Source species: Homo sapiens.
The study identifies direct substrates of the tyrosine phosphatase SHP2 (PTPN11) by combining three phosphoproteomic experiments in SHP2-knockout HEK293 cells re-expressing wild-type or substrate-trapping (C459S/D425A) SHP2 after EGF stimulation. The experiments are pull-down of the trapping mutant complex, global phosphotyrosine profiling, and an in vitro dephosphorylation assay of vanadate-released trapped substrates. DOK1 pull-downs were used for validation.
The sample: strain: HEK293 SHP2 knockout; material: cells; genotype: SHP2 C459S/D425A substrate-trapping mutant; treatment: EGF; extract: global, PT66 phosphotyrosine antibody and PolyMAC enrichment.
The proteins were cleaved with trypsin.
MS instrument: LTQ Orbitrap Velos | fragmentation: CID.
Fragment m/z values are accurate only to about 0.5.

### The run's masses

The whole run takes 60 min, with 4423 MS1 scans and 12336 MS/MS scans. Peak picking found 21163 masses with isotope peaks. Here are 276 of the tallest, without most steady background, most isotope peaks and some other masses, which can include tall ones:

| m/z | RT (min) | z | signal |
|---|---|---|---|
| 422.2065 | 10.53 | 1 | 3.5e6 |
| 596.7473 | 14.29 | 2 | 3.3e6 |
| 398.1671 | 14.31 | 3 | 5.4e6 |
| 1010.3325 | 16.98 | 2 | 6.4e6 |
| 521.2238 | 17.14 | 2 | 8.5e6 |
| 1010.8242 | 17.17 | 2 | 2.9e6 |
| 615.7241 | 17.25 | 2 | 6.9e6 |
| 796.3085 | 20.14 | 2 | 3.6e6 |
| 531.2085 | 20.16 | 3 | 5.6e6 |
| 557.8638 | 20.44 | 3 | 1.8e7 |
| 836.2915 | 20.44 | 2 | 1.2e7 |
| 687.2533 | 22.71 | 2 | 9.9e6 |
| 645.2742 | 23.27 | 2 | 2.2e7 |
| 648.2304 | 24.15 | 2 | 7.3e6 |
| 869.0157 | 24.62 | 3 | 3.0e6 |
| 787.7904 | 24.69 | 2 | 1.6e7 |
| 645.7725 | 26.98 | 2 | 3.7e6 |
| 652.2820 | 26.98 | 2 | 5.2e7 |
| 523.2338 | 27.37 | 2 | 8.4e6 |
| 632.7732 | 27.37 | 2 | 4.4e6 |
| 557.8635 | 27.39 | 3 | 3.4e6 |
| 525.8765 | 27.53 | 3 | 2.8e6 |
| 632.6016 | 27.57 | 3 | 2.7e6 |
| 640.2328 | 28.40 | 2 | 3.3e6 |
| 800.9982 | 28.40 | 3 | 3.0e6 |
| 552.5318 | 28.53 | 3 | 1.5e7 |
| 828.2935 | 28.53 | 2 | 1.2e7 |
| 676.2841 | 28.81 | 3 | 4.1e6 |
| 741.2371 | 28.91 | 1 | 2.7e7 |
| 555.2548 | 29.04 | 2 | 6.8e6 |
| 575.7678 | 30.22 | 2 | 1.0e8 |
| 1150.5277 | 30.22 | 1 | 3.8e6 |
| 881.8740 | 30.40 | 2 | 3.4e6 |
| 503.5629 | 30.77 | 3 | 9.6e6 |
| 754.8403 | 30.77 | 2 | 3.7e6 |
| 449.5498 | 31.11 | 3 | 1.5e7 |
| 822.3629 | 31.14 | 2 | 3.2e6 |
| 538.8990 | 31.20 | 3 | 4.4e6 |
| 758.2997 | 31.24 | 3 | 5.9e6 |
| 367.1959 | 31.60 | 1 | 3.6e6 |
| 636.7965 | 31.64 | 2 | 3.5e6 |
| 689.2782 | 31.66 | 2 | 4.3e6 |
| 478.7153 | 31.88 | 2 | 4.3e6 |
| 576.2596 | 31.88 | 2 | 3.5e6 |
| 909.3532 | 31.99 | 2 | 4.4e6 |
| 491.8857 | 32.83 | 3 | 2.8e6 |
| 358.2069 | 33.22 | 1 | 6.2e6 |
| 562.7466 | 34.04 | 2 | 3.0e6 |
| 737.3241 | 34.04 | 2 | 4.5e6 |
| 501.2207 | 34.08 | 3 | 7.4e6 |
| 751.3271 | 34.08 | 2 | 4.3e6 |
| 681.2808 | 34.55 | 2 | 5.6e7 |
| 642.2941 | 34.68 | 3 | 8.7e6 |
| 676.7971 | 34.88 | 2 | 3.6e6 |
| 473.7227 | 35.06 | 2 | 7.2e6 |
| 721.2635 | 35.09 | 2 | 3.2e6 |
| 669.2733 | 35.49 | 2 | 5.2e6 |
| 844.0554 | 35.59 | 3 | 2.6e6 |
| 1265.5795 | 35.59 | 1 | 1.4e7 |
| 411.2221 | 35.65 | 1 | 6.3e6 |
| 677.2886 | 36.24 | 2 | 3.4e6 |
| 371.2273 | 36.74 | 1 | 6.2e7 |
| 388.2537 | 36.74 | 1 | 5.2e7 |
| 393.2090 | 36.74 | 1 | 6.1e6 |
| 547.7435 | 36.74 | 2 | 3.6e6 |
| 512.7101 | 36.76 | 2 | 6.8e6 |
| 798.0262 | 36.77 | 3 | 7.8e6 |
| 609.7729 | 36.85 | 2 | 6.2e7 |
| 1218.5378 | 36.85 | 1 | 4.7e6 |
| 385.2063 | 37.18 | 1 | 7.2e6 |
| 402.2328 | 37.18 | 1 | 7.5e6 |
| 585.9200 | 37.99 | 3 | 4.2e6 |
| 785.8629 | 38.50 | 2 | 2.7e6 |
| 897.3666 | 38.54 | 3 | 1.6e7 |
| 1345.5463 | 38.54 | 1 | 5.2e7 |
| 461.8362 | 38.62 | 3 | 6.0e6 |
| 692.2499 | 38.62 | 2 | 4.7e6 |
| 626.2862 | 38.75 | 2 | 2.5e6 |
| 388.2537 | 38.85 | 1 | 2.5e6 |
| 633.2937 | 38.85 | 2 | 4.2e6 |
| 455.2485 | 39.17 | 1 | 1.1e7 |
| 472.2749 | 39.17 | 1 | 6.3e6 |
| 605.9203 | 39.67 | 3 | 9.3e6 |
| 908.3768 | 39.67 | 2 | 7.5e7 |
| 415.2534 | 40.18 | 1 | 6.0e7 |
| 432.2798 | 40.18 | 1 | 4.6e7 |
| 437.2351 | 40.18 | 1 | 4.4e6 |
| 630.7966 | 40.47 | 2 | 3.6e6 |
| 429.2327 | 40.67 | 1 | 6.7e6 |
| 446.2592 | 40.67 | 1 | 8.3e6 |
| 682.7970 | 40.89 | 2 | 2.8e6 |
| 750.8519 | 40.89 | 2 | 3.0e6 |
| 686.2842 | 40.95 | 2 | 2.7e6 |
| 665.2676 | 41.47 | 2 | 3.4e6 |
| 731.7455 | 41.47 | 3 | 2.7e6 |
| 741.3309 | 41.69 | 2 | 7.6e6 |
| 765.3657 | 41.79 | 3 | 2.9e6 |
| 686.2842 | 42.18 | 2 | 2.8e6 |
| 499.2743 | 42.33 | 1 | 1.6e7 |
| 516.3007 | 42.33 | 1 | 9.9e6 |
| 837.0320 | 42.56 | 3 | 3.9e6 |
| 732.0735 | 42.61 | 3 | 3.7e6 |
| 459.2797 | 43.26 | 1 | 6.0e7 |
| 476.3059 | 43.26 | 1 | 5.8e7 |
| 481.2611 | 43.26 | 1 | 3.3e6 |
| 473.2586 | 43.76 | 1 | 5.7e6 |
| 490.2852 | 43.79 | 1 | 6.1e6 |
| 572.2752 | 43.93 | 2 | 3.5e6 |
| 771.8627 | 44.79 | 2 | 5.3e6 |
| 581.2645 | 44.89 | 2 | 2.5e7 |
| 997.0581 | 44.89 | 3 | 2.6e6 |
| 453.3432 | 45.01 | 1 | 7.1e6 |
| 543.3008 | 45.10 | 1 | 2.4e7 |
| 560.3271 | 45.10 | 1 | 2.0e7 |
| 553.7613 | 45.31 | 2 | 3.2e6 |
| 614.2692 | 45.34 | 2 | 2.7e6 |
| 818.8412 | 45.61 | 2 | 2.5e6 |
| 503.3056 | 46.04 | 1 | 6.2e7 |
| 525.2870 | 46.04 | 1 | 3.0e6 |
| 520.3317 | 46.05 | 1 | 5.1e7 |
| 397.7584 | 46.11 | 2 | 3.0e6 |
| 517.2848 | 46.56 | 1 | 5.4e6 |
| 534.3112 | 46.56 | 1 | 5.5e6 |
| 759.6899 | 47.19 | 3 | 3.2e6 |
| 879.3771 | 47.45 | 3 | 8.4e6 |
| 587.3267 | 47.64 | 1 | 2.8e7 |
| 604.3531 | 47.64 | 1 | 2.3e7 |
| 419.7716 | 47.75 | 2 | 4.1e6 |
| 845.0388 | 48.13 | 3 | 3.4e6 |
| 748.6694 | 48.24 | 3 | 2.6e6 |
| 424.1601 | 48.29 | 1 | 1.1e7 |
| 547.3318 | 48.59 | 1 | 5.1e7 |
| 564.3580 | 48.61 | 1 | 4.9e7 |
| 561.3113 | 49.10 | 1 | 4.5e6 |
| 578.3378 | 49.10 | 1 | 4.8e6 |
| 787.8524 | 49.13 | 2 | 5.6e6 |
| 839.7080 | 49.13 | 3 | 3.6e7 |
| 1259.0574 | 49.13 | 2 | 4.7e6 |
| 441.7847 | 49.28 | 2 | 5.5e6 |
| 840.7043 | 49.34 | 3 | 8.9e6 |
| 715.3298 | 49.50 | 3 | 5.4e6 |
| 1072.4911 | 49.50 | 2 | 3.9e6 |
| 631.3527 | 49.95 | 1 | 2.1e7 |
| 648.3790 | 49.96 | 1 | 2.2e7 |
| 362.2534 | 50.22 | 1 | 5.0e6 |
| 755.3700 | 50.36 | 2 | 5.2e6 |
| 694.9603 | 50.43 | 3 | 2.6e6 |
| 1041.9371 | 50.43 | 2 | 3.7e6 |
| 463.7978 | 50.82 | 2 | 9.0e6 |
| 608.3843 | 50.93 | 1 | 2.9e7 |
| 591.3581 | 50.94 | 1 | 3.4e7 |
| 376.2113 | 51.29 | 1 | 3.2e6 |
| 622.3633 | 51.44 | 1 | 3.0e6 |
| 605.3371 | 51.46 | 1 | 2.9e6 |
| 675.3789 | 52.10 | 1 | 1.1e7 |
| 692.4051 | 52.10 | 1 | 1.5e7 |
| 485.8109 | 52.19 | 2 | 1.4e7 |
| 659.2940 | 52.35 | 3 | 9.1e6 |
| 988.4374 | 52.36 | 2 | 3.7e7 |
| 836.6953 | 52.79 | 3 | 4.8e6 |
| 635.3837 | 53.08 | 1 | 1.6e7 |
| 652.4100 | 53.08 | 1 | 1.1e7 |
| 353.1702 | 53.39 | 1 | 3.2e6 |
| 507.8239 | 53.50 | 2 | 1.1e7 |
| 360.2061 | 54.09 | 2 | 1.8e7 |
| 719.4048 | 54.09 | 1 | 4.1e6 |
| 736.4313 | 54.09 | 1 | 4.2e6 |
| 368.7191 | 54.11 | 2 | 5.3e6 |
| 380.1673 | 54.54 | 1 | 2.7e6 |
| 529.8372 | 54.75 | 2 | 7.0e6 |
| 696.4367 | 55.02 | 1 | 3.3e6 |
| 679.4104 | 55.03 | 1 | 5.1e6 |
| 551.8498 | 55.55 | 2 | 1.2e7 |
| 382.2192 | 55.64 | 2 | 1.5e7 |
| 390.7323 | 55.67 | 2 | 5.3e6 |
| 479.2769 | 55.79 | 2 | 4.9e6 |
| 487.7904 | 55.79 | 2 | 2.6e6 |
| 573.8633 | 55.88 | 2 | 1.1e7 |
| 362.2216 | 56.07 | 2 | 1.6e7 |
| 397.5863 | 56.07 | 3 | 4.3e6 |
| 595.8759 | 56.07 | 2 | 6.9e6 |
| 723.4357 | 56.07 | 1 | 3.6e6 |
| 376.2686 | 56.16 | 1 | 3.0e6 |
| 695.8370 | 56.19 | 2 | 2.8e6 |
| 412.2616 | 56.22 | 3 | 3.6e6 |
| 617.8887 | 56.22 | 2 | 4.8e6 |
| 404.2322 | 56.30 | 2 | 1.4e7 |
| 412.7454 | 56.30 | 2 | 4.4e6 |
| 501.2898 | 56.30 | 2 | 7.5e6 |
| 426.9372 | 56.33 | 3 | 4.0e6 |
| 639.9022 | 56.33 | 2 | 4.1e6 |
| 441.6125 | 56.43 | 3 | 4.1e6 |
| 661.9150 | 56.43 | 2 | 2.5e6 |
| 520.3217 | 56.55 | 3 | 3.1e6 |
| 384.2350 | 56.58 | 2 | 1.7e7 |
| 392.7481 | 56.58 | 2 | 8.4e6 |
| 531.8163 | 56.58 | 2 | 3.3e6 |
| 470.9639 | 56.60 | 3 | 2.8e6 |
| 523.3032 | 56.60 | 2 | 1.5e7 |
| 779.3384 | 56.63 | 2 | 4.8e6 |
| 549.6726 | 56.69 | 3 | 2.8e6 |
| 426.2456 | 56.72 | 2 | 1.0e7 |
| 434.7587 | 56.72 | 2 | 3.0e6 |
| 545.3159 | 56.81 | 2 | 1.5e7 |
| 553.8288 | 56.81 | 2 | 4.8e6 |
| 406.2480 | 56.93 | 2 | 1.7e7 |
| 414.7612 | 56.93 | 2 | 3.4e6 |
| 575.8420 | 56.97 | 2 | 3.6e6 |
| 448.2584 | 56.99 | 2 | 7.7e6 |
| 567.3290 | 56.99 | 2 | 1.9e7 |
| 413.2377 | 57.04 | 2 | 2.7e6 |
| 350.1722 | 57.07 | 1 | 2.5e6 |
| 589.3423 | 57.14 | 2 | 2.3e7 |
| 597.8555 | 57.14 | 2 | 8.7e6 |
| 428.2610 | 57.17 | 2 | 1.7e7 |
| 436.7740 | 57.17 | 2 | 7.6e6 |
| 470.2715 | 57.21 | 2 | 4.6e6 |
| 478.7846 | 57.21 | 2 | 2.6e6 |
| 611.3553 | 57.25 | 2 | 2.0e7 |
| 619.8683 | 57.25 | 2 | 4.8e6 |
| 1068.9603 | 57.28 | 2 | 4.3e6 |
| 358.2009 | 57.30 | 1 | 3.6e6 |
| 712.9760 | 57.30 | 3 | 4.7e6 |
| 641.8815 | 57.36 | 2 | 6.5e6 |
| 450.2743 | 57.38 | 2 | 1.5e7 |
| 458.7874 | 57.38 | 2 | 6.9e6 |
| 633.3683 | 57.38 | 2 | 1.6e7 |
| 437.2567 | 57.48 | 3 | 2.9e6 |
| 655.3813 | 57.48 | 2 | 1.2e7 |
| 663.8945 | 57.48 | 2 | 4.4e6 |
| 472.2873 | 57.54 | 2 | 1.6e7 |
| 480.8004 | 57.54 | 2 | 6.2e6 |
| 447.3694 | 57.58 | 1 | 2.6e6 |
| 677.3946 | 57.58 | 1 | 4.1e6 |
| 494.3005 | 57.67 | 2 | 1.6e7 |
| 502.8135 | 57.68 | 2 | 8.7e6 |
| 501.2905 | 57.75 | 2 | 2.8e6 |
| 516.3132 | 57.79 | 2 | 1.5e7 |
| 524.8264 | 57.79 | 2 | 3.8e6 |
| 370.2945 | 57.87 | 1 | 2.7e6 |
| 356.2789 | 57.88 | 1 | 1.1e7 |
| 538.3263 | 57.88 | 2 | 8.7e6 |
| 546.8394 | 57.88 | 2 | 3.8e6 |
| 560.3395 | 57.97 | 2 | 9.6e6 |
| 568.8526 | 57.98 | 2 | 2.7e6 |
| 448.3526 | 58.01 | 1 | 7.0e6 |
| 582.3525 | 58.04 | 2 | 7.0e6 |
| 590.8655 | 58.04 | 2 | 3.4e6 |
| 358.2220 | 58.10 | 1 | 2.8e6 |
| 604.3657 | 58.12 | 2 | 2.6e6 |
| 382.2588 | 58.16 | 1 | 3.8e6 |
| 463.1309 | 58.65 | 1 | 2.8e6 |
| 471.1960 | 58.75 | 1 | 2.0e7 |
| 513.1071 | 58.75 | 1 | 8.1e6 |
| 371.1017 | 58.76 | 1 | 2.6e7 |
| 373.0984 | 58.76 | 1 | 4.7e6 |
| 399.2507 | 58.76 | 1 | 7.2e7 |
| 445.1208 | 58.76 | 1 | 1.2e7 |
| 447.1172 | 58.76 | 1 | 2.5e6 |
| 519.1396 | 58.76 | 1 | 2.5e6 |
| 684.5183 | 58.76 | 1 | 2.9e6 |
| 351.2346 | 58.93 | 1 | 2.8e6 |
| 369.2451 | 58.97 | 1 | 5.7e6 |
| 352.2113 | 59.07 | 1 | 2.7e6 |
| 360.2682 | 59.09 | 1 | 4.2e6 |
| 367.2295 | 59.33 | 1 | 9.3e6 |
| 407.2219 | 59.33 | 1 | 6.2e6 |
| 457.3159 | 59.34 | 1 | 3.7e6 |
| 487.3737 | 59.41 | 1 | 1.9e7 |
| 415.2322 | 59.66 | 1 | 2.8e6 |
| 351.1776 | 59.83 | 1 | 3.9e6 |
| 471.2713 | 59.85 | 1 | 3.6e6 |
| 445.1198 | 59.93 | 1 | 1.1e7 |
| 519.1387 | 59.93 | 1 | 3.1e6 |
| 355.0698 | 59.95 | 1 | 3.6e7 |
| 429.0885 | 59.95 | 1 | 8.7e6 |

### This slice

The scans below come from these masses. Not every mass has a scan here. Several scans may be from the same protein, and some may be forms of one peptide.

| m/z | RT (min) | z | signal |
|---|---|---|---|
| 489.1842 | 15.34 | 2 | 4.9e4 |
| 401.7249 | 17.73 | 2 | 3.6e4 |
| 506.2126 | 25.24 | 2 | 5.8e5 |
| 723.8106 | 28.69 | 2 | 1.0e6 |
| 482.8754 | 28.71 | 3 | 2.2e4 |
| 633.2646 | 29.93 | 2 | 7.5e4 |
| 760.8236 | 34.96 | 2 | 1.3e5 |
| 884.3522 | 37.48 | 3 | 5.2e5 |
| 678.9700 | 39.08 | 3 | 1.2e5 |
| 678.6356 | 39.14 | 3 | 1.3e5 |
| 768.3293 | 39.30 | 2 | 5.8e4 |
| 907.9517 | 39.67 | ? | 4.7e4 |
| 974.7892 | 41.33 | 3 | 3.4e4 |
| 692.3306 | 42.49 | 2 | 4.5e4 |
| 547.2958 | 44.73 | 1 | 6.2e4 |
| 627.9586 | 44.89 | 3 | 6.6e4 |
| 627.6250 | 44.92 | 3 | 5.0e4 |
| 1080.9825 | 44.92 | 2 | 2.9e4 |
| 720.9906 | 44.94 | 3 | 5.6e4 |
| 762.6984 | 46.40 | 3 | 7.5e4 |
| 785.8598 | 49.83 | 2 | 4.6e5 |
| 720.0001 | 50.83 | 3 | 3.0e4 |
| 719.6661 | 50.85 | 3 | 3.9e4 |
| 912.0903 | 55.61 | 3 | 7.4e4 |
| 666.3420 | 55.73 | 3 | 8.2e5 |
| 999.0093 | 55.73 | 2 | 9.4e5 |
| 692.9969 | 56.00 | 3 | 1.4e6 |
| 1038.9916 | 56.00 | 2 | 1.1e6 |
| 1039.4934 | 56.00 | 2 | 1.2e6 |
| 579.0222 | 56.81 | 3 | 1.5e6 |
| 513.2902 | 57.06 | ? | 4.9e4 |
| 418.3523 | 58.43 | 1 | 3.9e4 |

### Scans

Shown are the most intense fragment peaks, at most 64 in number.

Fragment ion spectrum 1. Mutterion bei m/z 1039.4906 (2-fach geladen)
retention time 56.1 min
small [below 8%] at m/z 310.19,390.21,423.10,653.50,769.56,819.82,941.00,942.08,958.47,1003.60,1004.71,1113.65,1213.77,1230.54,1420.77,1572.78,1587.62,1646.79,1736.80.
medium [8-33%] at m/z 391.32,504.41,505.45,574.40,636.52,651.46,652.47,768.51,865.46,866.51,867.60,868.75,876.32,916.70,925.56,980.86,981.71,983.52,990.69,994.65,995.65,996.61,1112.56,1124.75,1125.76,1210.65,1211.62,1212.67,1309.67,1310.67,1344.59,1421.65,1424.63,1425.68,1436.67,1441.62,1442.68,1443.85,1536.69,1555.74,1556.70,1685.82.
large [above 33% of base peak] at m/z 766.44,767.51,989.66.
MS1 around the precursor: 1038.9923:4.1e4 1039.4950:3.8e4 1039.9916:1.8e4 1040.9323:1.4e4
Shortlist: {"VPIVINPNAY(+79.97)DNLAIY(+79.97)K with an M+1 precursor": "98%"}
Protein: Inactive tyrosine-protein kinase PEAK1 (PEAK1, Q9H792)
Assigned peaks: 390.21 [y2 +Y(+79.97)K], 574.40 [y4 +AI], 916.70 [y7 +DNL], 1230.54 [y9 +AY(+79.97)], 1344.59 [y10 +N], 1441.62 [y11 +P], 1555.74 [y12 +N], 941.00 [y15(2+) +IVI], 989.66 [y16(2+) +P], 310.19 [b3 +VPI], 636.52 [b6 +VIN], 1424.63 [y11-NH3], 391.32 [b4-H2O], 504.41 [b5-H2O], 1425.68 [y11-NH3 iso1], 1442.68 [y11 iso1], 1556.70 [y12 iso1]

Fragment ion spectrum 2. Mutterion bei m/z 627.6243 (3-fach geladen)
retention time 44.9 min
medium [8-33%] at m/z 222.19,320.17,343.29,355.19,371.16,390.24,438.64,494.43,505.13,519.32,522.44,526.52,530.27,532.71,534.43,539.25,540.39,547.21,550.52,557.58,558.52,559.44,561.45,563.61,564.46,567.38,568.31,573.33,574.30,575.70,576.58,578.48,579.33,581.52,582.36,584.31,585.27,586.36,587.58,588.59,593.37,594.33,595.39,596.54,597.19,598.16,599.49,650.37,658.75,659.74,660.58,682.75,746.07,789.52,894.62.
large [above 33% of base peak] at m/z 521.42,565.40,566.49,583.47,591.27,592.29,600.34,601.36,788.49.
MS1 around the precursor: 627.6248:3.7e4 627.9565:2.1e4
Shortlist: {"HNDVVPTMAQGVLEY(+79.97)K": "45%", "HNDVVPTMAQGVIEY(+79.97)K": "45%"}
Protein: [Pyruvate dehydrogenase (acetyl-transferring)] kinase isozyme 2, mitochondrial (PDK2, Q15119) (or a close relative)
Assigned peaks (first sequence): 390.24 [y2 +Y(+79.97)K], 519.32 [y3 +E], 788.49 [y6 +GVL], 494.43 [y8(2+) +AQ], 658.75 [y11(2+) +PTM], 565.40 [b5], 575.70 [b11(2+)], 547.21 [b10(2+) or b5-H2O], 566.49 [b5 iso1], 789.52 [y6 iso1]

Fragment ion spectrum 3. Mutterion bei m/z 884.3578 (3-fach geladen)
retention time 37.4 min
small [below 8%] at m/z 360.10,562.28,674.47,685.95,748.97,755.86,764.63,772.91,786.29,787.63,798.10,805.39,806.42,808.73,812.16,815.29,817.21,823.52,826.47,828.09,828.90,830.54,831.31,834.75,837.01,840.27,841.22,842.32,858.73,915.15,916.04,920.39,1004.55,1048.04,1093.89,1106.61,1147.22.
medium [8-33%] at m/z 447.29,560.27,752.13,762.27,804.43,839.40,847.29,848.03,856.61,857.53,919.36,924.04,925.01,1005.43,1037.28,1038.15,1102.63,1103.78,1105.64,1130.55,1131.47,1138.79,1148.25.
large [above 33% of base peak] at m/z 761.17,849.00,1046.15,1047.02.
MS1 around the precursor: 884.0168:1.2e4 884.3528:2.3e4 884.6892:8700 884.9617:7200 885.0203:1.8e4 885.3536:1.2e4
Shortlist: {"EDISDPM[+15.9949]DPNPC[+58.0055]SATY[+79.9663]SNLGQSR": "35%", "EDISDPM[+15.9949]DPNPC[+58.0055]SATYS[+79.9663]NLGQSR": "30%", "EDISDPM[+15.9949]DPNPC[+58.0055]S[+79.9663]ATYSNLGQSR": "20%"}
Protein: Inactive tyrosine-protein kinase PEAK1 (PEAK1, Q9H792)
Assigned peaks (first sequence): 447.29 [y4], 674.47 [y6 +NL], 1004.55 [y8 +Y[+79.9663]S], 1105.64 [y9 +T], 804.43 [b7], 919.36 [b8 +D], 1130.55 [b10 +PN], 786.29 [b7-H2O], 560.27 [y5 or b5], 761.17 [y13(2+) or y7], 1046.15 [b18(2+) or y18(2+)], 805.39 [b7 iso1], 920.39 [b8 iso1], 1106.61 [y9 iso1]

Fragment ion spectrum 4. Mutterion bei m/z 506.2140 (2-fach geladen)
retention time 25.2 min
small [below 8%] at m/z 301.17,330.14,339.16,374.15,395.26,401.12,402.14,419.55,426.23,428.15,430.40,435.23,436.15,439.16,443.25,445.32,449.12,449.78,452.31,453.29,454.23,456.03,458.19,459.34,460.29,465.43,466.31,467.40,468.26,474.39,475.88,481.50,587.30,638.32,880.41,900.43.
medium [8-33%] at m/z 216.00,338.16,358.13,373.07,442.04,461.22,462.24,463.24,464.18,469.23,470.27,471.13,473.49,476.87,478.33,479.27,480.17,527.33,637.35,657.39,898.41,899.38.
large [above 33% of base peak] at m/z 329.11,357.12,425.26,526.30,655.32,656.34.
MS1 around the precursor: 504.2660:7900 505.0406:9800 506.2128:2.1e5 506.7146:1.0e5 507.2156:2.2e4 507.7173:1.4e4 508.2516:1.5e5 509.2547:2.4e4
Shortlist: {"LY(+79.97)ETSYR": "99%"}
Protein: General transcription factor 3C polypeptide 4 (GTF3C4, Q9UKN8)
Assigned peaks: 338.16 [y2 +YR], 425.26 [y3 +S], 526.30 [y4 +T], 655.32 [y5 +E], 898.41 [y6 +Y(+79.97)], 449.78 [y6(2+)], 357.12 [b2 +LY(+79.97)], 587.30 [b4 +ET], 637.35 [y5-H2O], 880.41 [y6-H2O], 329.11 [a2], 458.19 [a3], 358.13 [b2 iso1], 426.23 [y3 iso1], 527.33 [y4 iso1], 656.34 [y5 iso1], 899.38 [y6 iso1]

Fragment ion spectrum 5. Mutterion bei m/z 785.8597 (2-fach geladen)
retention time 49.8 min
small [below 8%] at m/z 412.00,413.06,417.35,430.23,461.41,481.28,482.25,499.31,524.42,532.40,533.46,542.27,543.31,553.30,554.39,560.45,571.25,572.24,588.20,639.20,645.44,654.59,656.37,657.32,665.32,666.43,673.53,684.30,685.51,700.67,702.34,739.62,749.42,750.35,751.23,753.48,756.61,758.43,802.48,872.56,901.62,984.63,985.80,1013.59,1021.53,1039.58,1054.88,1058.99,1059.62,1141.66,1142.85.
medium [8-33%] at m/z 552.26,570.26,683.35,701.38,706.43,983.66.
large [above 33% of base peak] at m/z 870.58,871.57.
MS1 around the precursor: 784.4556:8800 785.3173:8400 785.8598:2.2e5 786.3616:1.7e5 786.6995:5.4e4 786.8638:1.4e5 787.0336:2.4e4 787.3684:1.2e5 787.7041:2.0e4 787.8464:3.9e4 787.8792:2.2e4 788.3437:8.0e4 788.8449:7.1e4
Shortlist: {"EGY(+79.97)SALPQLDIER": "99%"}
Protein: Serine--tRNA ligase, mitochondrial (SARS2, Q9NP81)
Assigned peaks: 532.40 [y4], 645.44 [y5 +L], 870.58 [y7 +PQ], 983.66 [y8 +L], 430.23 [b3 +EGY(+79.97)], 588.20 [b5 +SA], 701.38 [b6 +L], 1039.58 [b9 +PQL], 499.31 [b4-H2O], 570.26 [b5-H2O], 683.35 [b6-H2O], 533.46 [y4 iso1], 684.30 [b6-H2O iso1], 702.34 [b6 iso1], 871.57 [y7 iso1], 984.63 [y8 iso1]

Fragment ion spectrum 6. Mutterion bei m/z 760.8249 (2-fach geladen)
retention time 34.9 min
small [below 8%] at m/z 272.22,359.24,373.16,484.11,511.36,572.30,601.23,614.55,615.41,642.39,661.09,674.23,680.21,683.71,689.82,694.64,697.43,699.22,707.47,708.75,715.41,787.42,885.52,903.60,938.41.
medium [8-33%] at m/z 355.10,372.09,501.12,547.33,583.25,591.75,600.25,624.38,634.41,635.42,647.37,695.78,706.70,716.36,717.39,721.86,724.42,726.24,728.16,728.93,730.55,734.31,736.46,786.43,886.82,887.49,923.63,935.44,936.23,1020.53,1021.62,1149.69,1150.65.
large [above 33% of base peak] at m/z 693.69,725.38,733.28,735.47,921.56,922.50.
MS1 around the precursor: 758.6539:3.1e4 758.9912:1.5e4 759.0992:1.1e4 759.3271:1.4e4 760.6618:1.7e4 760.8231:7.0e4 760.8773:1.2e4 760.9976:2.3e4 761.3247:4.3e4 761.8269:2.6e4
Shortlist: {"Y(+79.97)QEVWTSSTSPR": "99%"}
Protein: Inactive tyrosine-protein kinase PEAK1 (PEAK1, Q9H792)
Assigned peaks: 272.22 [y2 +PR], 359.24 [y3 +S], 547.33 [y5 +ST], 634.41 [y6 +S], 735.47 [y7 +T], 921.56 [y8 +W], 1020.53 [y9 +V], 1149.69 [y10 +E], 372.09 [b2 +Y(+79.97)Q], 501.12 [b3 +E], 600.25 [b4 +V], 786.43 [b5 +W], 887.49 [b6 +T], 903.60 [y8-H2O], 355.10 [b2-NH3], 484.11 [b3-NH3], 583.25 [b4-NH3], 572.30 [a4], 373.16 [b2 iso1], 601.23 [b4 iso1], 635.42 [y6 iso1], 736.46 [y7 iso1], 787.42 [b5 iso1], 922.50 [y8 iso1], 1021.62 [y9 iso1], 1150.65 [y10 iso1]

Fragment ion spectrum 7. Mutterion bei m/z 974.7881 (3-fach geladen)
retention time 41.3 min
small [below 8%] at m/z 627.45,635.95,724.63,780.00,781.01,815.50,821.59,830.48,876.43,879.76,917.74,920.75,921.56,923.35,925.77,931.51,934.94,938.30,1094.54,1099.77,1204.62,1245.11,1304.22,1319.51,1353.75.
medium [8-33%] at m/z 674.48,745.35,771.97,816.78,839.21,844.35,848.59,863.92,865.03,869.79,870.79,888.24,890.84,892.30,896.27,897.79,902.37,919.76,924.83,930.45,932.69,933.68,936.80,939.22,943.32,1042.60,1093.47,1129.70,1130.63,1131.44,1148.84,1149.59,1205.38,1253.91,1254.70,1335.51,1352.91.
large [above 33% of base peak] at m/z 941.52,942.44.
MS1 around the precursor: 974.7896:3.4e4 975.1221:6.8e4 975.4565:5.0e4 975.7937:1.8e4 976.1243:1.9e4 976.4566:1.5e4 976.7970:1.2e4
Shortlist: {"M(+15.99)APTPIPTRSPSDSS(+79.97)TASTPVAEQIER": "25%", "M(+15.99)APTPIPTRSPSDS(+79.97)STASTPVAEQIER": "20%", "M(+15.99)APTPIPTRSPS(+79.97)DSSTASTPVAEQIER": "20%", "M(+15.99)APTPIPTRS(+79.97)PSDSSTASTPVAEQIER": "15%"}
Protein: Drebrin (DBN1, Q16643), if the peptide is right
Assigned peaks (first sequence): 674.48 [y5], 745.35 [y6 +A], 844.35 [y7 +V], 941.52 [y8 +P], 1042.60 [y9 +T], 1129.70 [y10 +S], 1148.84 [y21(2+)], 1205.38 [y22(2+) +I], 1352.91 [y25(2+) +PTP], 902.37 [y25(3+)], 627.45 [b6], 897.79 [b17(2+)], 1099.77 [y21-H3PO4(2+)], 848.59 [b17-H3PO4(2+)], 1253.91 [y23(2+) or b24(2+)], 1130.63 [y10 iso1]

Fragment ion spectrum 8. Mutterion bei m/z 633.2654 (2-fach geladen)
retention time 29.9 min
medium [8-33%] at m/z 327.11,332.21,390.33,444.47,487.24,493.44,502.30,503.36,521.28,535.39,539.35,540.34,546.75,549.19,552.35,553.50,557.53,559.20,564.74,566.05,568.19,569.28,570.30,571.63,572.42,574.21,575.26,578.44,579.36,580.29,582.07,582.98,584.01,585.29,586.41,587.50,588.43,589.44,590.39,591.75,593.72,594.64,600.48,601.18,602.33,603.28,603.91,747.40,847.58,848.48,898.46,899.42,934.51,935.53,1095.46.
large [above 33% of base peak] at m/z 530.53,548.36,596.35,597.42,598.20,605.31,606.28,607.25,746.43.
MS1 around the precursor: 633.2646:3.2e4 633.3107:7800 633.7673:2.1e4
Shortlist: {"AVC[+58.0055]STY[+79.9663]LQSR": "80%"}
Protein: Homeodomain-interacting protein kinase 1 (HIPK1, Q86Z02) (or a close relative), if the peptide is right
Assigned peaks: 390.33 [y3 +QSR], 503.36 [y4 +L], 746.43 [y5 +Y[+79.9663]], 847.58 [y6 +T], 934.51 [y7 +S], 1095.46 [y8 +C[+58.0055]], 548.36 [y8(2+)], 332.21 [b3 +AVC[+58.0055]], 502.30 [b5-H2O], 747.40 [y5 iso1], 848.48 [y6 iso1], 935.53 [y7 iso1]

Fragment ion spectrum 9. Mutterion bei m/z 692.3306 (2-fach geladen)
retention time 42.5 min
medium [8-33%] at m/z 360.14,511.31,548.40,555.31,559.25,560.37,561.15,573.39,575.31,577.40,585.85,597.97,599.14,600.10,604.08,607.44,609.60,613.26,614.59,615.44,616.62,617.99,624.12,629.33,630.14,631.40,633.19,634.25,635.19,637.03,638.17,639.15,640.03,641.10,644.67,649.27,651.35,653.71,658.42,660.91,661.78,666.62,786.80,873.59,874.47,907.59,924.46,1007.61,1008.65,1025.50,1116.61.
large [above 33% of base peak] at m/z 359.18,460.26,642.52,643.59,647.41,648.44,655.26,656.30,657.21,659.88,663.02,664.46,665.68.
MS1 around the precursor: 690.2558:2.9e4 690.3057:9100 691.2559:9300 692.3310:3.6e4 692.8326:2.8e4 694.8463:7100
Shortlist: {"GPLY(+79.97)SNVLTPDK": "98%"}
Protein: C2 calcium-dependent domain-containing protein 4C (C2CD4C, Q8TF44)
Assigned peaks: 359.18 [y3 +PDK], 460.26 [y4 +T], 573.39 [y5 +L], 873.59 [y8 +SNV], 1116.61 [y9 +Y(+79.97)], 511.31 [b4], 924.46 [b8], 1025.50 [b9 +T], 555.31 [y5-H2O], 360.14 [y3 iso1], 874.47 [y8 iso1]

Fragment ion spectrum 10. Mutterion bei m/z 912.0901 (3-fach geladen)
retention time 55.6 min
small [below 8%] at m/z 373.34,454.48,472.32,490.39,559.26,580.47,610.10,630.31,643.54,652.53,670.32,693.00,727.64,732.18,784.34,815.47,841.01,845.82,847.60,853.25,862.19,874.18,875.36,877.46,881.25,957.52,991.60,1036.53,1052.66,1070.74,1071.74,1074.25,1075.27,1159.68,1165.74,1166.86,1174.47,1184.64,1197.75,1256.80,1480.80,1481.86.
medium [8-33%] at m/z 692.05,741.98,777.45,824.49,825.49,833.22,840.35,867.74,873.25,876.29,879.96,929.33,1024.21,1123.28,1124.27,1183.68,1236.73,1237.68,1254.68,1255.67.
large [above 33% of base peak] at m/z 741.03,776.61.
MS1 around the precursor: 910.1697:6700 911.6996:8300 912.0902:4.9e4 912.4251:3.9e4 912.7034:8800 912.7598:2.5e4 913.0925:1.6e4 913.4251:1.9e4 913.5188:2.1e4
Shortlist: {"ADTTTPTPTAILAPGS(+79.97)PAS(+79.97)PPGSLEPK": "98%"}
Protein: Bromodomain-containing protein 2 (BRD2, P25440)
Assigned peaks: 373.34 [y3 +EPK], 630.31 [y6 +GSL], 824.49 [y8 +PP], 991.60 [y9 +S(+79.97)], 1159.68 [y11 +PA], 580.47 [y11(2+)], 1480.80 [y14 +PGS(+79.97)], 741.03 [y14(2+)], 776.61 [y15(2+) +A], 833.22 [y16(2+) +L], 1024.21 [y20(2+)], 1123.28 [y22(2+) +PT], 490.39 [b5], 957.52 [b10], 1070.74 [b11 +I], 1183.68 [b12 +L], 1254.68 [b13 +A], 643.54 [y13-H3PO4(2+)], 840.35 [y17-H3PO4(2+)], 876.29 [y18-H3PO4(2+)], 1074.25 [y22-H3PO4(2+)], 472.32 [b5-H2O], 670.32 [b7-H2O], 1165.74 [b12-H2O], 1236.73 [b13-H2O], 692.05 [y14-H3PO4(2+) or y13(2+)], 825.49 [y8 iso1], 1071.74 [b11 iso1], 1184.64 [b12 iso1], 1237.68 [b13-H2O iso1], 1255.67 [b13 iso1], 1481.86 [y14 iso1]

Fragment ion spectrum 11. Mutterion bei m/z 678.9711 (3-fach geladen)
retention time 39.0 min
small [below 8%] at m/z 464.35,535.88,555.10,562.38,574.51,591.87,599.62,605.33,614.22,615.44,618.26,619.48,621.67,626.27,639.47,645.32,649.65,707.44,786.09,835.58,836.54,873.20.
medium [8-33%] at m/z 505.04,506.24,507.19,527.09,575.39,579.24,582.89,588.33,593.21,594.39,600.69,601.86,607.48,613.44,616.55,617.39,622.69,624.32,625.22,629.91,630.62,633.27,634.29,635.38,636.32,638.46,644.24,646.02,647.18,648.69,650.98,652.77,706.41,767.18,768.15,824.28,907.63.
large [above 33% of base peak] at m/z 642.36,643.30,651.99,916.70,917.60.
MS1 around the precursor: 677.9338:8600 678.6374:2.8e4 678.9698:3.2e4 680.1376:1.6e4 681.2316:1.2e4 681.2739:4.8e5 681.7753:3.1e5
Shortlist: {"TTSVISHTY(+79.97)EEIETESK with an M+1 precursor": "55%", "TTSVIS(+79.97)HTYEEIETESK with an M+1 precursor": "5%"}
Protein: Inactive tyrosine-protein kinase PEAK1 (PEAK1, Q9H792), if the peptide is right
Assigned peaks (first sequence): 464.35 [y4], 593.21 [y5 +E], 706.41 [y6 +I], 835.58 [y7 +E], 916.70 [y15(2+)], 535.88 [b9(2+)], 594.39 [y5 iso1]

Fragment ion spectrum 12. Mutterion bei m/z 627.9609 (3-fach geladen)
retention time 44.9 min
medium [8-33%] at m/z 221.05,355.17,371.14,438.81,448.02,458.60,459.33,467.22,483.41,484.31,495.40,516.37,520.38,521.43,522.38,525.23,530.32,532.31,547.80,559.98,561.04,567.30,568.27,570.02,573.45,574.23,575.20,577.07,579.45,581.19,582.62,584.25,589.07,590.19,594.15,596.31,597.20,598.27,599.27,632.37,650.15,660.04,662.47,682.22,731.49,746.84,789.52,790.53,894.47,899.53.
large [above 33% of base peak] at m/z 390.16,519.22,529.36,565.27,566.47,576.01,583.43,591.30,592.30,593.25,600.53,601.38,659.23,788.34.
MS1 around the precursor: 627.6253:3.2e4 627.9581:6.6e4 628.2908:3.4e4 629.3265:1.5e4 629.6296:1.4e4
Shortlist: {"HNDVVPTMAQGVLEY(+79.97)K with an M+1 precursor": "35%", "HNDVVPTMAQGVIEY(+79.97)K with an M+1 precursor": "35%", "HNDVVPTMAQ(+0.98)GVLEY(+79.97)K": "15%", "HN(+0.98)DVVPTMAQGVLEY(+79.97)K": "10%"}
Protein: [Pyruvate dehydrogenase (acetyl-transferring)] kinase isozyme 2, mitochondrial (PDK2, Q15119) (or a close relative)
Assigned peaks (first sequence): 390.16 [y2 +Y(+79.97)K], 519.22 [y3 +E], 632.37 [y4 +L], 731.49 [y5 +V], 788.34 [y6 +G], 559.98 [y9(2+) +MAQ], 659.23 [y11(2+) +PT], 565.27 [b5], 662.47 [b6 +P], 894.47 [b8 +TM], 448.02 [b8(2+)], 483.41 [b9(2+) +A], 576.01 [b11(2+) +QG], 682.22 [b13(2+) +VL], 520.38 [y3 iso1], 789.52 [y6 iso1]

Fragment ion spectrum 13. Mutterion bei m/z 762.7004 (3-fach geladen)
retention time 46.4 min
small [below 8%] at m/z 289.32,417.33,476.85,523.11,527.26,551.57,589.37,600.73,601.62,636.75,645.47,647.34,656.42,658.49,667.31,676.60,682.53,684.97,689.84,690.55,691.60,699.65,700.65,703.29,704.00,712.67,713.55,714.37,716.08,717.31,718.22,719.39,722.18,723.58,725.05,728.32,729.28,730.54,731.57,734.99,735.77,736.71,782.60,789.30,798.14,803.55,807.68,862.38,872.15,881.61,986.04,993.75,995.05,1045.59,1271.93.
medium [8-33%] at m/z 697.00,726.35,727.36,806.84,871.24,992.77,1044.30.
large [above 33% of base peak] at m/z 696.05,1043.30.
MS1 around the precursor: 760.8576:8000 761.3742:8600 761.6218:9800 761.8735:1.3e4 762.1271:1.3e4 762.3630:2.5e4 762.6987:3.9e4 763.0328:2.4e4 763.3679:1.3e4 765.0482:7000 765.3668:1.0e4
Shortlist: {"TVTY(+79.97)EDPQAVGGLASALDNRK with an M+1 precursor": "75%", "TVT(+79.97)YEDPQAVGGLASALDNRK with an M+1 precursor": "15%"}
Protein: TOM1-like protein 2 (TOM1L2, Q6ZVM7)
Assigned peaks (first sequence): 716.08 [y6], 600.73 [y12(2+)], 806.84 [y16(2+)], 871.24 [y17(2+) +E], 992.77 [y18(2+) +Y(+79.97)], 1043.30 [y19(2+) +T], 696.05 [y19(3+)]

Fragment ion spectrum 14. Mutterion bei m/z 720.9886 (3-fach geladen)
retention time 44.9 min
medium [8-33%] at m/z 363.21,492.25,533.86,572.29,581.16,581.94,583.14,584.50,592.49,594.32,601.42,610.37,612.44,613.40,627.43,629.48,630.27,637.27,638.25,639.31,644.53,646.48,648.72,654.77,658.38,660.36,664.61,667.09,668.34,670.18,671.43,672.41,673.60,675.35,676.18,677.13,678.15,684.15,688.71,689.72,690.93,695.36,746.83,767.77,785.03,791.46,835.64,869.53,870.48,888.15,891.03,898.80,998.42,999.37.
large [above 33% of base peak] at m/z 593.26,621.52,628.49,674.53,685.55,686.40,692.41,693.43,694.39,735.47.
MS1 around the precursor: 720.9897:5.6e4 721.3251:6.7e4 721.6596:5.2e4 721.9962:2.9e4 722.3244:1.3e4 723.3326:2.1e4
Shortlist: {"ELQQELQEY(+79.97)EVVTESEK": "99%"}
Protein: Synapse-associated protein 1 (SYAP1, Q96A49)
Assigned peaks: 363.21 [y3 +SEK], 492.25 [y4 +E], 593.26 [y5 +T], 692.41 [y6 +V], 791.46 [y7 +V], 628.49 [b5], 869.53 [b7 +LQ], 621.52 [b9(2+) +EY(+79.97)], 735.47 [b11(2+) +EV], 785.03 [b12(2+) +V], 835.64 [b13(2+) +T], 610.37 [b5-H2O], 594.32 [y5 iso1], 629.48 [b5 iso1], 693.43 [y6 iso1], 870.48 [b7 iso1]

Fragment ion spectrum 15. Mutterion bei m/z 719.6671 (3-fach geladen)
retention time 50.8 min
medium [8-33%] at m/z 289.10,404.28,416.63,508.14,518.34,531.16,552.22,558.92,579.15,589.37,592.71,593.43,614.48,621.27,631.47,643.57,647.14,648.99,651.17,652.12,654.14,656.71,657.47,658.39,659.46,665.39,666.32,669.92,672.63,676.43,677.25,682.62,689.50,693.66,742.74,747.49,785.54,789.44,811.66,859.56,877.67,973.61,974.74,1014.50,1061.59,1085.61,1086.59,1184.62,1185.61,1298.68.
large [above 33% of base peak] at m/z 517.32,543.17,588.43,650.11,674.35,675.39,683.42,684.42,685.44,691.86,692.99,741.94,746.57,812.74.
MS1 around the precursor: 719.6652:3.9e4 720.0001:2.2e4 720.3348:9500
Shortlist: {"TVTY(+79.97)EDPQAVGGLASALDNR": "90%"}
Protein: TOM1-like protein 2 (TOM1L2, Q6ZVM7)
Assigned peaks: 404.28 [y3 +DNR], 517.32 [y4 +L], 588.43 [y5 +A], 675.39 [y6 +S], 746.57 [y7 +A], 859.56 [y8 +L], 973.61 [y10 +GG], 674.35 [b5], 789.44 [b6 +D], 1014.50 [b8 +PQ], 1085.61 [b9 +A], 1184.62 [b10 +V], 621.27 [b11(2+) +G], 1298.68 [b12 +G], 650.11 [b12(2+)], 741.94 [b14(2+) +LA], 785.54 [b15(2+) +S], 877.67 [b17(2+) +AL], 658.39 [y6-NH3], 518.34 [y4 iso1], 676.43 [y6 iso1], 747.49 [y7 iso1], 1185.61 [b10 iso1]

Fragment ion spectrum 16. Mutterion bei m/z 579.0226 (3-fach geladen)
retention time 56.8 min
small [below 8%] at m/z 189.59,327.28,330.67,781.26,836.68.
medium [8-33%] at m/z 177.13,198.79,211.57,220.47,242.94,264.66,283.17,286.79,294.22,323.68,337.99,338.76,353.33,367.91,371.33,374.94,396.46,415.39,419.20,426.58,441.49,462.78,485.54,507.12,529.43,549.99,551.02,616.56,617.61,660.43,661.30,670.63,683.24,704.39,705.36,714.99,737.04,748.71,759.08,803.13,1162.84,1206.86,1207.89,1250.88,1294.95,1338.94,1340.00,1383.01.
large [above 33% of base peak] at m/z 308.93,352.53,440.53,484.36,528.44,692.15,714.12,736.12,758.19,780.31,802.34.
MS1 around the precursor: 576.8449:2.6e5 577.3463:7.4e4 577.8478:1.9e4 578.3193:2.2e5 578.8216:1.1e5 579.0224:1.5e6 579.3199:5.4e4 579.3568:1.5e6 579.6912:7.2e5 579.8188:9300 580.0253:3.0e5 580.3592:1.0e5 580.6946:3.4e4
Shortlist: no reliable match

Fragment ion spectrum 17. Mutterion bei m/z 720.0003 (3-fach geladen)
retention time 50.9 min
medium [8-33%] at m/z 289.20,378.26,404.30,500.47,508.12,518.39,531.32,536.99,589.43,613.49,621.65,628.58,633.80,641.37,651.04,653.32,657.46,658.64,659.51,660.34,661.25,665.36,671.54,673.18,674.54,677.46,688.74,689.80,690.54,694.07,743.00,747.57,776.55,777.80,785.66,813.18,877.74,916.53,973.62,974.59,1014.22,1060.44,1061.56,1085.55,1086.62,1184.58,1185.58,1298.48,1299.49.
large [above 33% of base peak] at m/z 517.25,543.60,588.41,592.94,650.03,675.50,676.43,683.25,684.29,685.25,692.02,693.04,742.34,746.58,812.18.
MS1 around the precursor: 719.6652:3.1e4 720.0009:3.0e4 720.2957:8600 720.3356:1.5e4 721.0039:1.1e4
Shortlist: {"TVTY(+79.97)EDPQAVGGLASALDNR with an M+1 precursor": "80%", "T(+79.97)VTYEDPQAVGGLASALDNR with an M+1 precursor": "10%", "TVT(+79.97)YEDPQAVGGLASALDNR with an M+1 precursor": "5%"}
Protein: TOM1-like protein 2 (TOM1L2, Q6ZVM7)
Assigned peaks (first sequence): 289.20 [y2 +NR], 404.30 [y3 +D], 517.25 [y4 +L], 588.41 [y5 +A], 675.50 [y6 +S], 746.58 [y7 +A], 916.53 [y9 +GL], 973.62 [y10 +G], 536.99 [y11(2+) +V], 1085.55 [b9], 1184.58 [b10 +V], 592.94 [b10(2+)], 621.65 [b11(2+) +G], 1298.48 [b12 +G], 650.03 [b12(2+)], 785.66 [b15(2+) +LAS], 877.74 [b17(2+) +AL], 657.46 [y6-H2O], 776.55 [b15-H2O(2+)], 812.18 [b16-H2O(2+)], 518.39 [y4 iso1], 589.43 [y5 iso1], 676.43 [y6 iso1], 747.57 [y7 iso1], 974.59 [y10 iso1], 1086.62 [b9 iso1], 1185.58 [b10 iso1], 1299.49 [b12 iso1]

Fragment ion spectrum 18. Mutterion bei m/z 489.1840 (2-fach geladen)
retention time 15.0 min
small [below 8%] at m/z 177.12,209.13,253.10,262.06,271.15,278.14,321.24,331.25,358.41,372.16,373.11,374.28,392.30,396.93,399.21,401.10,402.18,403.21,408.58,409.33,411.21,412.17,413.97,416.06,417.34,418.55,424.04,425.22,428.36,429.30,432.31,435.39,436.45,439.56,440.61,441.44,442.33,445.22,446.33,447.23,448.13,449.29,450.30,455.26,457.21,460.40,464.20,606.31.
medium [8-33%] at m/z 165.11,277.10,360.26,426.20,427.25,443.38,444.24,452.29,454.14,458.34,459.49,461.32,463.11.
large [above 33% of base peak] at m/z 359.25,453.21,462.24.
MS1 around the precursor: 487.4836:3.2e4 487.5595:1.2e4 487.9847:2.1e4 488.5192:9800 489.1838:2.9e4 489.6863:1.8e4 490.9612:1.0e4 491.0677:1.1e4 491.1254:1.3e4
Shortlist: {"ATQASQEY(+79.97)": "85%"}
Protein: Histone H2AX (H2AX, P16104)
Assigned peaks: 262.06 [y1 +Y(+79.97)], 372.16 [b4]

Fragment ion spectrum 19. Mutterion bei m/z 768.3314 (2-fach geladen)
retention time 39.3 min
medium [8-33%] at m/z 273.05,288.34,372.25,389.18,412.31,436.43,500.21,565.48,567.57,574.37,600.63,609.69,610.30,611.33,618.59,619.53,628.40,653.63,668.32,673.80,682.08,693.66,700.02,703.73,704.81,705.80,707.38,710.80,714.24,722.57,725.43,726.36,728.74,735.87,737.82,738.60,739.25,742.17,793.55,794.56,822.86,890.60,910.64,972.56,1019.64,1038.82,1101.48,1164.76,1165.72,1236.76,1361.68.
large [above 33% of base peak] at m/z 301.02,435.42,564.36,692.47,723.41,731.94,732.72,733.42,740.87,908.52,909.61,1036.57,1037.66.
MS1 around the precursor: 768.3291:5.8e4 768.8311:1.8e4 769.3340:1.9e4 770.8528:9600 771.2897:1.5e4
Shortlist: {"GY(+79.97)AQQDTQEFLR": "99%"}
Protein: Ubiquitin carboxyl-terminal hydrolase 20 (USP20, Q9Y2K6)
Assigned peaks: 288.34 [y2 +LR], 435.42 [y3 +F], 564.36 [y4 +E], 692.47 [y5 +Q], 793.55 [y6 +T], 908.52 [y7 +D], 1036.57 [y8 +Q], 1164.76 [y9 +Q], 618.59 [y10(2+) +A], 301.02 [b2 +GY(+79.97)], 372.25 [b3 +A], 500.21 [b4 +Q], 628.40 [b5 +Q], 972.56 [b8 +DTQ], 1101.48 [b9 +E], 1361.68 [b11 +FL], 890.60 [y7-H2O], 1019.64 [y8-NH3], 610.30 [b5-H2O], 611.33 [b5-NH3], 725.43 [b6-H2O], 726.36 [b6-NH3], 273.05 [a2], 436.43 [y3 iso1], 565.48 [y4 iso1], 693.66 [y5 iso1], 794.56 [y6 iso1], 909.61 [y7 iso1], 1037.66 [y8 iso1], 1165.72 [y9 iso1]

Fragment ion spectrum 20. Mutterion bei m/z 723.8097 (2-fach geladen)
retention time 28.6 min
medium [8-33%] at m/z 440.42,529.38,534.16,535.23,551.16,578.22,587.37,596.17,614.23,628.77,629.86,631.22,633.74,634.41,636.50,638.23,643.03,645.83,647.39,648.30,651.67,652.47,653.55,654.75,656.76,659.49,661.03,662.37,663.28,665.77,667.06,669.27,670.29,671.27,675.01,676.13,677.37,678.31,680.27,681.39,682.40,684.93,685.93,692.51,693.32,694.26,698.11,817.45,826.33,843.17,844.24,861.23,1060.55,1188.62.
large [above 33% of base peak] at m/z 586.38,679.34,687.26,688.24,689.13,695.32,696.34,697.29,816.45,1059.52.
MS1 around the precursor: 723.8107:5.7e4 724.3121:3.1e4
Shortlist: {"GSNEY(+79.97)TEGPSVVK": "98%"}
Protein: Protein sprouty homolog 1 (SPRY1, O43609)
Assigned peaks: 529.38 [y5], 586.38 [y6 +G], 816.45 [y8 +TE], 1059.52 [y9 +Y(+79.97)], 1188.62 [y10 +E], 695.32 [y12(2+) +SN], 631.22 [b5], 861.23 [b7 +TE], 614.23 [b5-NH3], 844.24 [b7-NH3], 587.37 [y6 iso1], 817.45 [y8 iso1], 1060.55 [y9 iso1]

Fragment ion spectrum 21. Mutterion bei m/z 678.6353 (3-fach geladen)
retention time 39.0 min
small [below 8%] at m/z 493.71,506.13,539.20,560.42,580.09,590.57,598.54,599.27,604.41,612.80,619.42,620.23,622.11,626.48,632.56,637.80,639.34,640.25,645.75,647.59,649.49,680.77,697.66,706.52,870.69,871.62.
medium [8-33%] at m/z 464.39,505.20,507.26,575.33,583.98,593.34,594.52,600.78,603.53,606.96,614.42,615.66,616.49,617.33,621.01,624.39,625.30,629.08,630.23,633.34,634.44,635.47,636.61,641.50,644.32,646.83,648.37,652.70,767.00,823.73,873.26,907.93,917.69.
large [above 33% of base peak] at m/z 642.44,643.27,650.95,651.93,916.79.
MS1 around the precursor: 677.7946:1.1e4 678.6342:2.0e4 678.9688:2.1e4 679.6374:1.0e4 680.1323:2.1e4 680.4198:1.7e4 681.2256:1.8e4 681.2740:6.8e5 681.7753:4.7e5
Shortlist: {"TTSVISHTY(+79.97)EEIETESK": "80%"}
Protein: Inactive tyrosine-protein kinase PEAK1 (PEAK1, Q9H792), if the peptide is right
Assigned peaks: 464.39 [y4], 593.34 [y5 +E], 767.00 [y12(2+)], 916.79 [y15(2+) +SVI]

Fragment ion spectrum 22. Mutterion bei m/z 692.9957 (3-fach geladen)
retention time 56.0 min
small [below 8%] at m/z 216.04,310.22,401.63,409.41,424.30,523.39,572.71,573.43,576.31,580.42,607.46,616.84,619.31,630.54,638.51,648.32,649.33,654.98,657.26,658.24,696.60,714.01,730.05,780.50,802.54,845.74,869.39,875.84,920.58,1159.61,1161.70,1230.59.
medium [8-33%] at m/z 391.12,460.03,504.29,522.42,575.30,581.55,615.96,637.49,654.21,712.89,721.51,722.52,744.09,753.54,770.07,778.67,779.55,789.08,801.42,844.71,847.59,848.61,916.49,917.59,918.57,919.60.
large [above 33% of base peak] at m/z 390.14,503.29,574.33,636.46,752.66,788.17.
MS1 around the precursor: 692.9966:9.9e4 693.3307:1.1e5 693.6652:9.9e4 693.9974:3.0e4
Shortlist: {"VPIVINPNAY(+79.97)DNLAIY(+79.97)K": "99%"}
Protein: Inactive tyrosine-protein kinase PEAK1 (PEAK1, Q9H792)
Assigned peaks: 390.14 [y2 +Y(+79.97)K], 503.29 [y3 +I], 574.33 [y4 +A], 801.42 [y6 +NL], 916.49 [y7 +D], 1159.61 [y8 +Y(+79.97)], 580.42 [y8(2+)], 1230.59 [y9 +A], 615.96 [y9(2+)], 721.51 [y11(2+) +PN], 778.67 [y12(2+) +N], 310.22 [b3 +VPI], 409.41 [b4 +V], 522.42 [b5 +I], 636.46 [b6 +N], 847.59 [b8 +PN], 424.30 [b8(2+)], 918.57 [b9 +A], 460.03 [b9(2+)], 1161.70 [b10 +Y(+79.97)], 581.55 [b10(2+)], 752.66 [b13(2+) +DNL], 788.17 [b14(2+) +A], 844.71 [b15(2+) +I], 391.12 [y2 iso1], 504.29 [y3 iso1], 523.39 [b5 iso1], 575.30 [y4 iso1], 637.49 [b6 iso1], 802.54 [y6 iso1], 848.61 [b8 iso1], 917.59 [y7 iso1], 919.60 [b9 iso1]

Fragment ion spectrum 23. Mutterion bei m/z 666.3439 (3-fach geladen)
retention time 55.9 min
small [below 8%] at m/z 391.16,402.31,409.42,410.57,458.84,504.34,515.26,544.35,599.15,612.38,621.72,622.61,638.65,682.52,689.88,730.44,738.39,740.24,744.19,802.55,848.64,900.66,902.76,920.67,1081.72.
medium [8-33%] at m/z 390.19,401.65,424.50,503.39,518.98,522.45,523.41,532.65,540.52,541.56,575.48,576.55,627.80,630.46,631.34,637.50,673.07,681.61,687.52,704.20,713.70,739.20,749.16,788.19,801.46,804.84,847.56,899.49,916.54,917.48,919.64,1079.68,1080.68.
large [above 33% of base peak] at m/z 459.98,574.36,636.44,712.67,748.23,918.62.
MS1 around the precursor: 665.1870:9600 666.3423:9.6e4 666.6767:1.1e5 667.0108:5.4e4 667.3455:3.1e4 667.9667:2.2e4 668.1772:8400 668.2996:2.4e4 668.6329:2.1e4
Compared with scan 22, this peptide measures about 79.96 Da lighter. The peaks in common include that scan's b8(2+), b9, b9(2+), y2, y3, y4, y6 and y7. Moved by the same mass, divided by the ion's charge: scan 22's b10 to 1081.72, b13(2+) to 712.67, b14(2+) to 748.23, b15(2+) to 804.84, y8 to 1079.68.
Shortlist: {"VPIVINPNAYDNLAIY(+79.97)K": "99%"}
Protein: Inactive tyrosine-protein kinase PEAK1 (PEAK1, Q9H792)
Assigned peaks: 390.19 [y2 +Y(+79.97)K], 503.39 [y3 +I], 574.36 [y4 +A], 687.52 [y5 +L], 801.46 [y6 +N], 916.54 [y7 +D], 458.84 [y7(2+)], 1079.68 [y8 +Y], 540.52 [y8(2+)], 681.61 [y11(2+) +PNA], 738.39 [y12(2+) +N], 409.42 [b4], 522.45 [b5 +I], 636.44 [b6 +N], 847.56 [b8 +PN], 424.50 [b8(2+)], 918.62 [b9 +A], 459.98 [b9(2+)], 1081.72 [b10 +Y], 712.67 [b13(2+) +DNL], 748.23 [b14(2+) +A], 804.84 [b15(2+) +I], 899.49 [y7-NH3], 391.16 [y2 iso1], 523.41 [b5 iso1], 575.48 [y4 iso1], 637.50 [b6 iso1], 802.55 [y6 iso1], 848.64 [b8 iso1], 917.48 [y7 iso1], 919.64 [b9 iso1], 1080.68 [y8 iso1]

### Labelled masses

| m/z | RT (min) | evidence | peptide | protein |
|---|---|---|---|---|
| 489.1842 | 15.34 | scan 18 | ATQASQEY(+79.97) | H2AX |
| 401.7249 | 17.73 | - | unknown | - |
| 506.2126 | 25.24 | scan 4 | LY(+79.97)ETSYR | GTF3C4 |
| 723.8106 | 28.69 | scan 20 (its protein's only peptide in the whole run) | GSNEY(+79.97)TEGPSVVK | SPRY1 (rests on one peptide) |
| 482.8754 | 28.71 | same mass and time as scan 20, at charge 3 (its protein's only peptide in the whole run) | GSNEY(+79.97)TEGPSVVK | SPRY1 (rests on one peptide) |
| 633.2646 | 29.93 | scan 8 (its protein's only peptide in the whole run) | AVC[+58.0055]STY[+79.9663]LQSR (uncertain) | HIPK1 (or a close relative), if the peptide is right (rests on one peptide) |
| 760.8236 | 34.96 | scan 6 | Y(+79.97)QEVWTSSTSPR | PEAK1 |
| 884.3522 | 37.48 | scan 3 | EDISDPM[+15.9949]DPNPC[+58.0055]SATY[+79.9663]SNLGQSR (site uncertain) | PEAK1 |
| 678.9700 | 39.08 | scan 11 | TTSVISHTY(+79.97)EEIETESK with an M+1 precursor (uncertain) | PEAK1, if the peptide is right |
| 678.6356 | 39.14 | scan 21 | TTSVISHTY(+79.97)EEIETESK (uncertain) | PEAK1, if the peptide is right |
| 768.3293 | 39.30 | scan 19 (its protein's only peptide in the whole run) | GY(+79.97)AQQDTQEFLR | USP20 (rests on one peptide) |
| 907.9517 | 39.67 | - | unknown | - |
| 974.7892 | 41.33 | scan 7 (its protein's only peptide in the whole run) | M(+15.99)APTPIPTRSPSDSS(+79.97)TASTPVAEQIER (only a guess) | DBN1, if the peptide is right (rests on one peptide) |
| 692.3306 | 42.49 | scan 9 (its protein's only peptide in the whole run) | GPLY(+79.97)SNVLTPDK | C2CD4C (rests on one peptide) |
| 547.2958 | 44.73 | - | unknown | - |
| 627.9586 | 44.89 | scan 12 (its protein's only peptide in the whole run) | HNDVVPTMAQGVLEY(+79.97)K with an M+1 precursor (I or L uncertain) | PDK2 (or a close relative) (rests on one peptide) |
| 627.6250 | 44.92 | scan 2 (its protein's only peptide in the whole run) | HNDVVPTMAQGVLEY(+79.97)K (I or L uncertain) | PDK2 (or a close relative) (rests on one peptide) |
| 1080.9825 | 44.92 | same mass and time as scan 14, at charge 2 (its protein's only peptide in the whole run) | ELQQELQEY(+79.97)EVVTESEK | SYAP1 (rests on one peptide) |
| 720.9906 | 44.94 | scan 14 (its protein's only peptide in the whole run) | ELQQELQEY(+79.97)EVVTESEK | SYAP1 (rests on one peptide) |
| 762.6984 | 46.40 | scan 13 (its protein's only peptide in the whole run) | TVTY(+79.97)EDPQAVGGLASALDNRK with an M+1 precursor (site uncertain) | TOM1L2 (rests on one peptide) |
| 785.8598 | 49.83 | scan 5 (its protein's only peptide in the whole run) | EGY(+79.97)SALPQLDIER | SARS2 (rests on one peptide) |
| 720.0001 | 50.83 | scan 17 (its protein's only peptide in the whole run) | TVTY(+79.97)EDPQAVGGLASALDNR with an M+1 precursor (site uncertain) | TOM1L2 (rests on one peptide) |
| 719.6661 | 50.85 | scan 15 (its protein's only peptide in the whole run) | TVTY(+79.97)EDPQAVGGLASALDNR | TOM1L2 (rests on one peptide) |
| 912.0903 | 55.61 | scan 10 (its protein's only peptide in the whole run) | ADTTTPTPTAILAPGS(+79.97)PAS(+79.97)PPGSLEPK | BRD2 (rests on one peptide) |
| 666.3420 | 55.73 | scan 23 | VPIVINPNAYDNLAIY(+79.97)K | PEAK1 |
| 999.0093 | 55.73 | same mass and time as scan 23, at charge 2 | VPIVINPNAYDNLAIY(+79.97)K | PEAK1 |
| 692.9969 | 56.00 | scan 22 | VPIVINPNAY(+79.97)DNLAIY(+79.97)K | PEAK1 |
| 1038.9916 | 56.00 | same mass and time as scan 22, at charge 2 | VPIVINPNAY(+79.97)DNLAIY(+79.97)K | PEAK1 |
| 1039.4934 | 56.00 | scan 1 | VPIVINPNAY(+79.97)DNLAIY(+79.97)K with an M+1 precursor | PEAK1 |
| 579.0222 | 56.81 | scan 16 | probably a PEG-type polymer or detergent, one of a series 44.026 Da apart in neutral mass | - |
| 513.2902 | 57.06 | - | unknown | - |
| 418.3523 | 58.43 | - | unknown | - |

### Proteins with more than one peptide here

- Scans 1, 3, 6, 22 and 23: 3 peptides of Inactive tyrosine-protein kinase PEAK1 (PEAK1, Q9H792). These scans cover residues 531-542, 626-642 and 1092-1114 of its 1746 residues. Scans 11 and 21 may belong here too.
- Scans 13, 15 and 17: 2 peptides of TOM1-like protein 2 (TOM1L2, Q6ZVM7). These scans cover residues 401-421 of its 507 residues.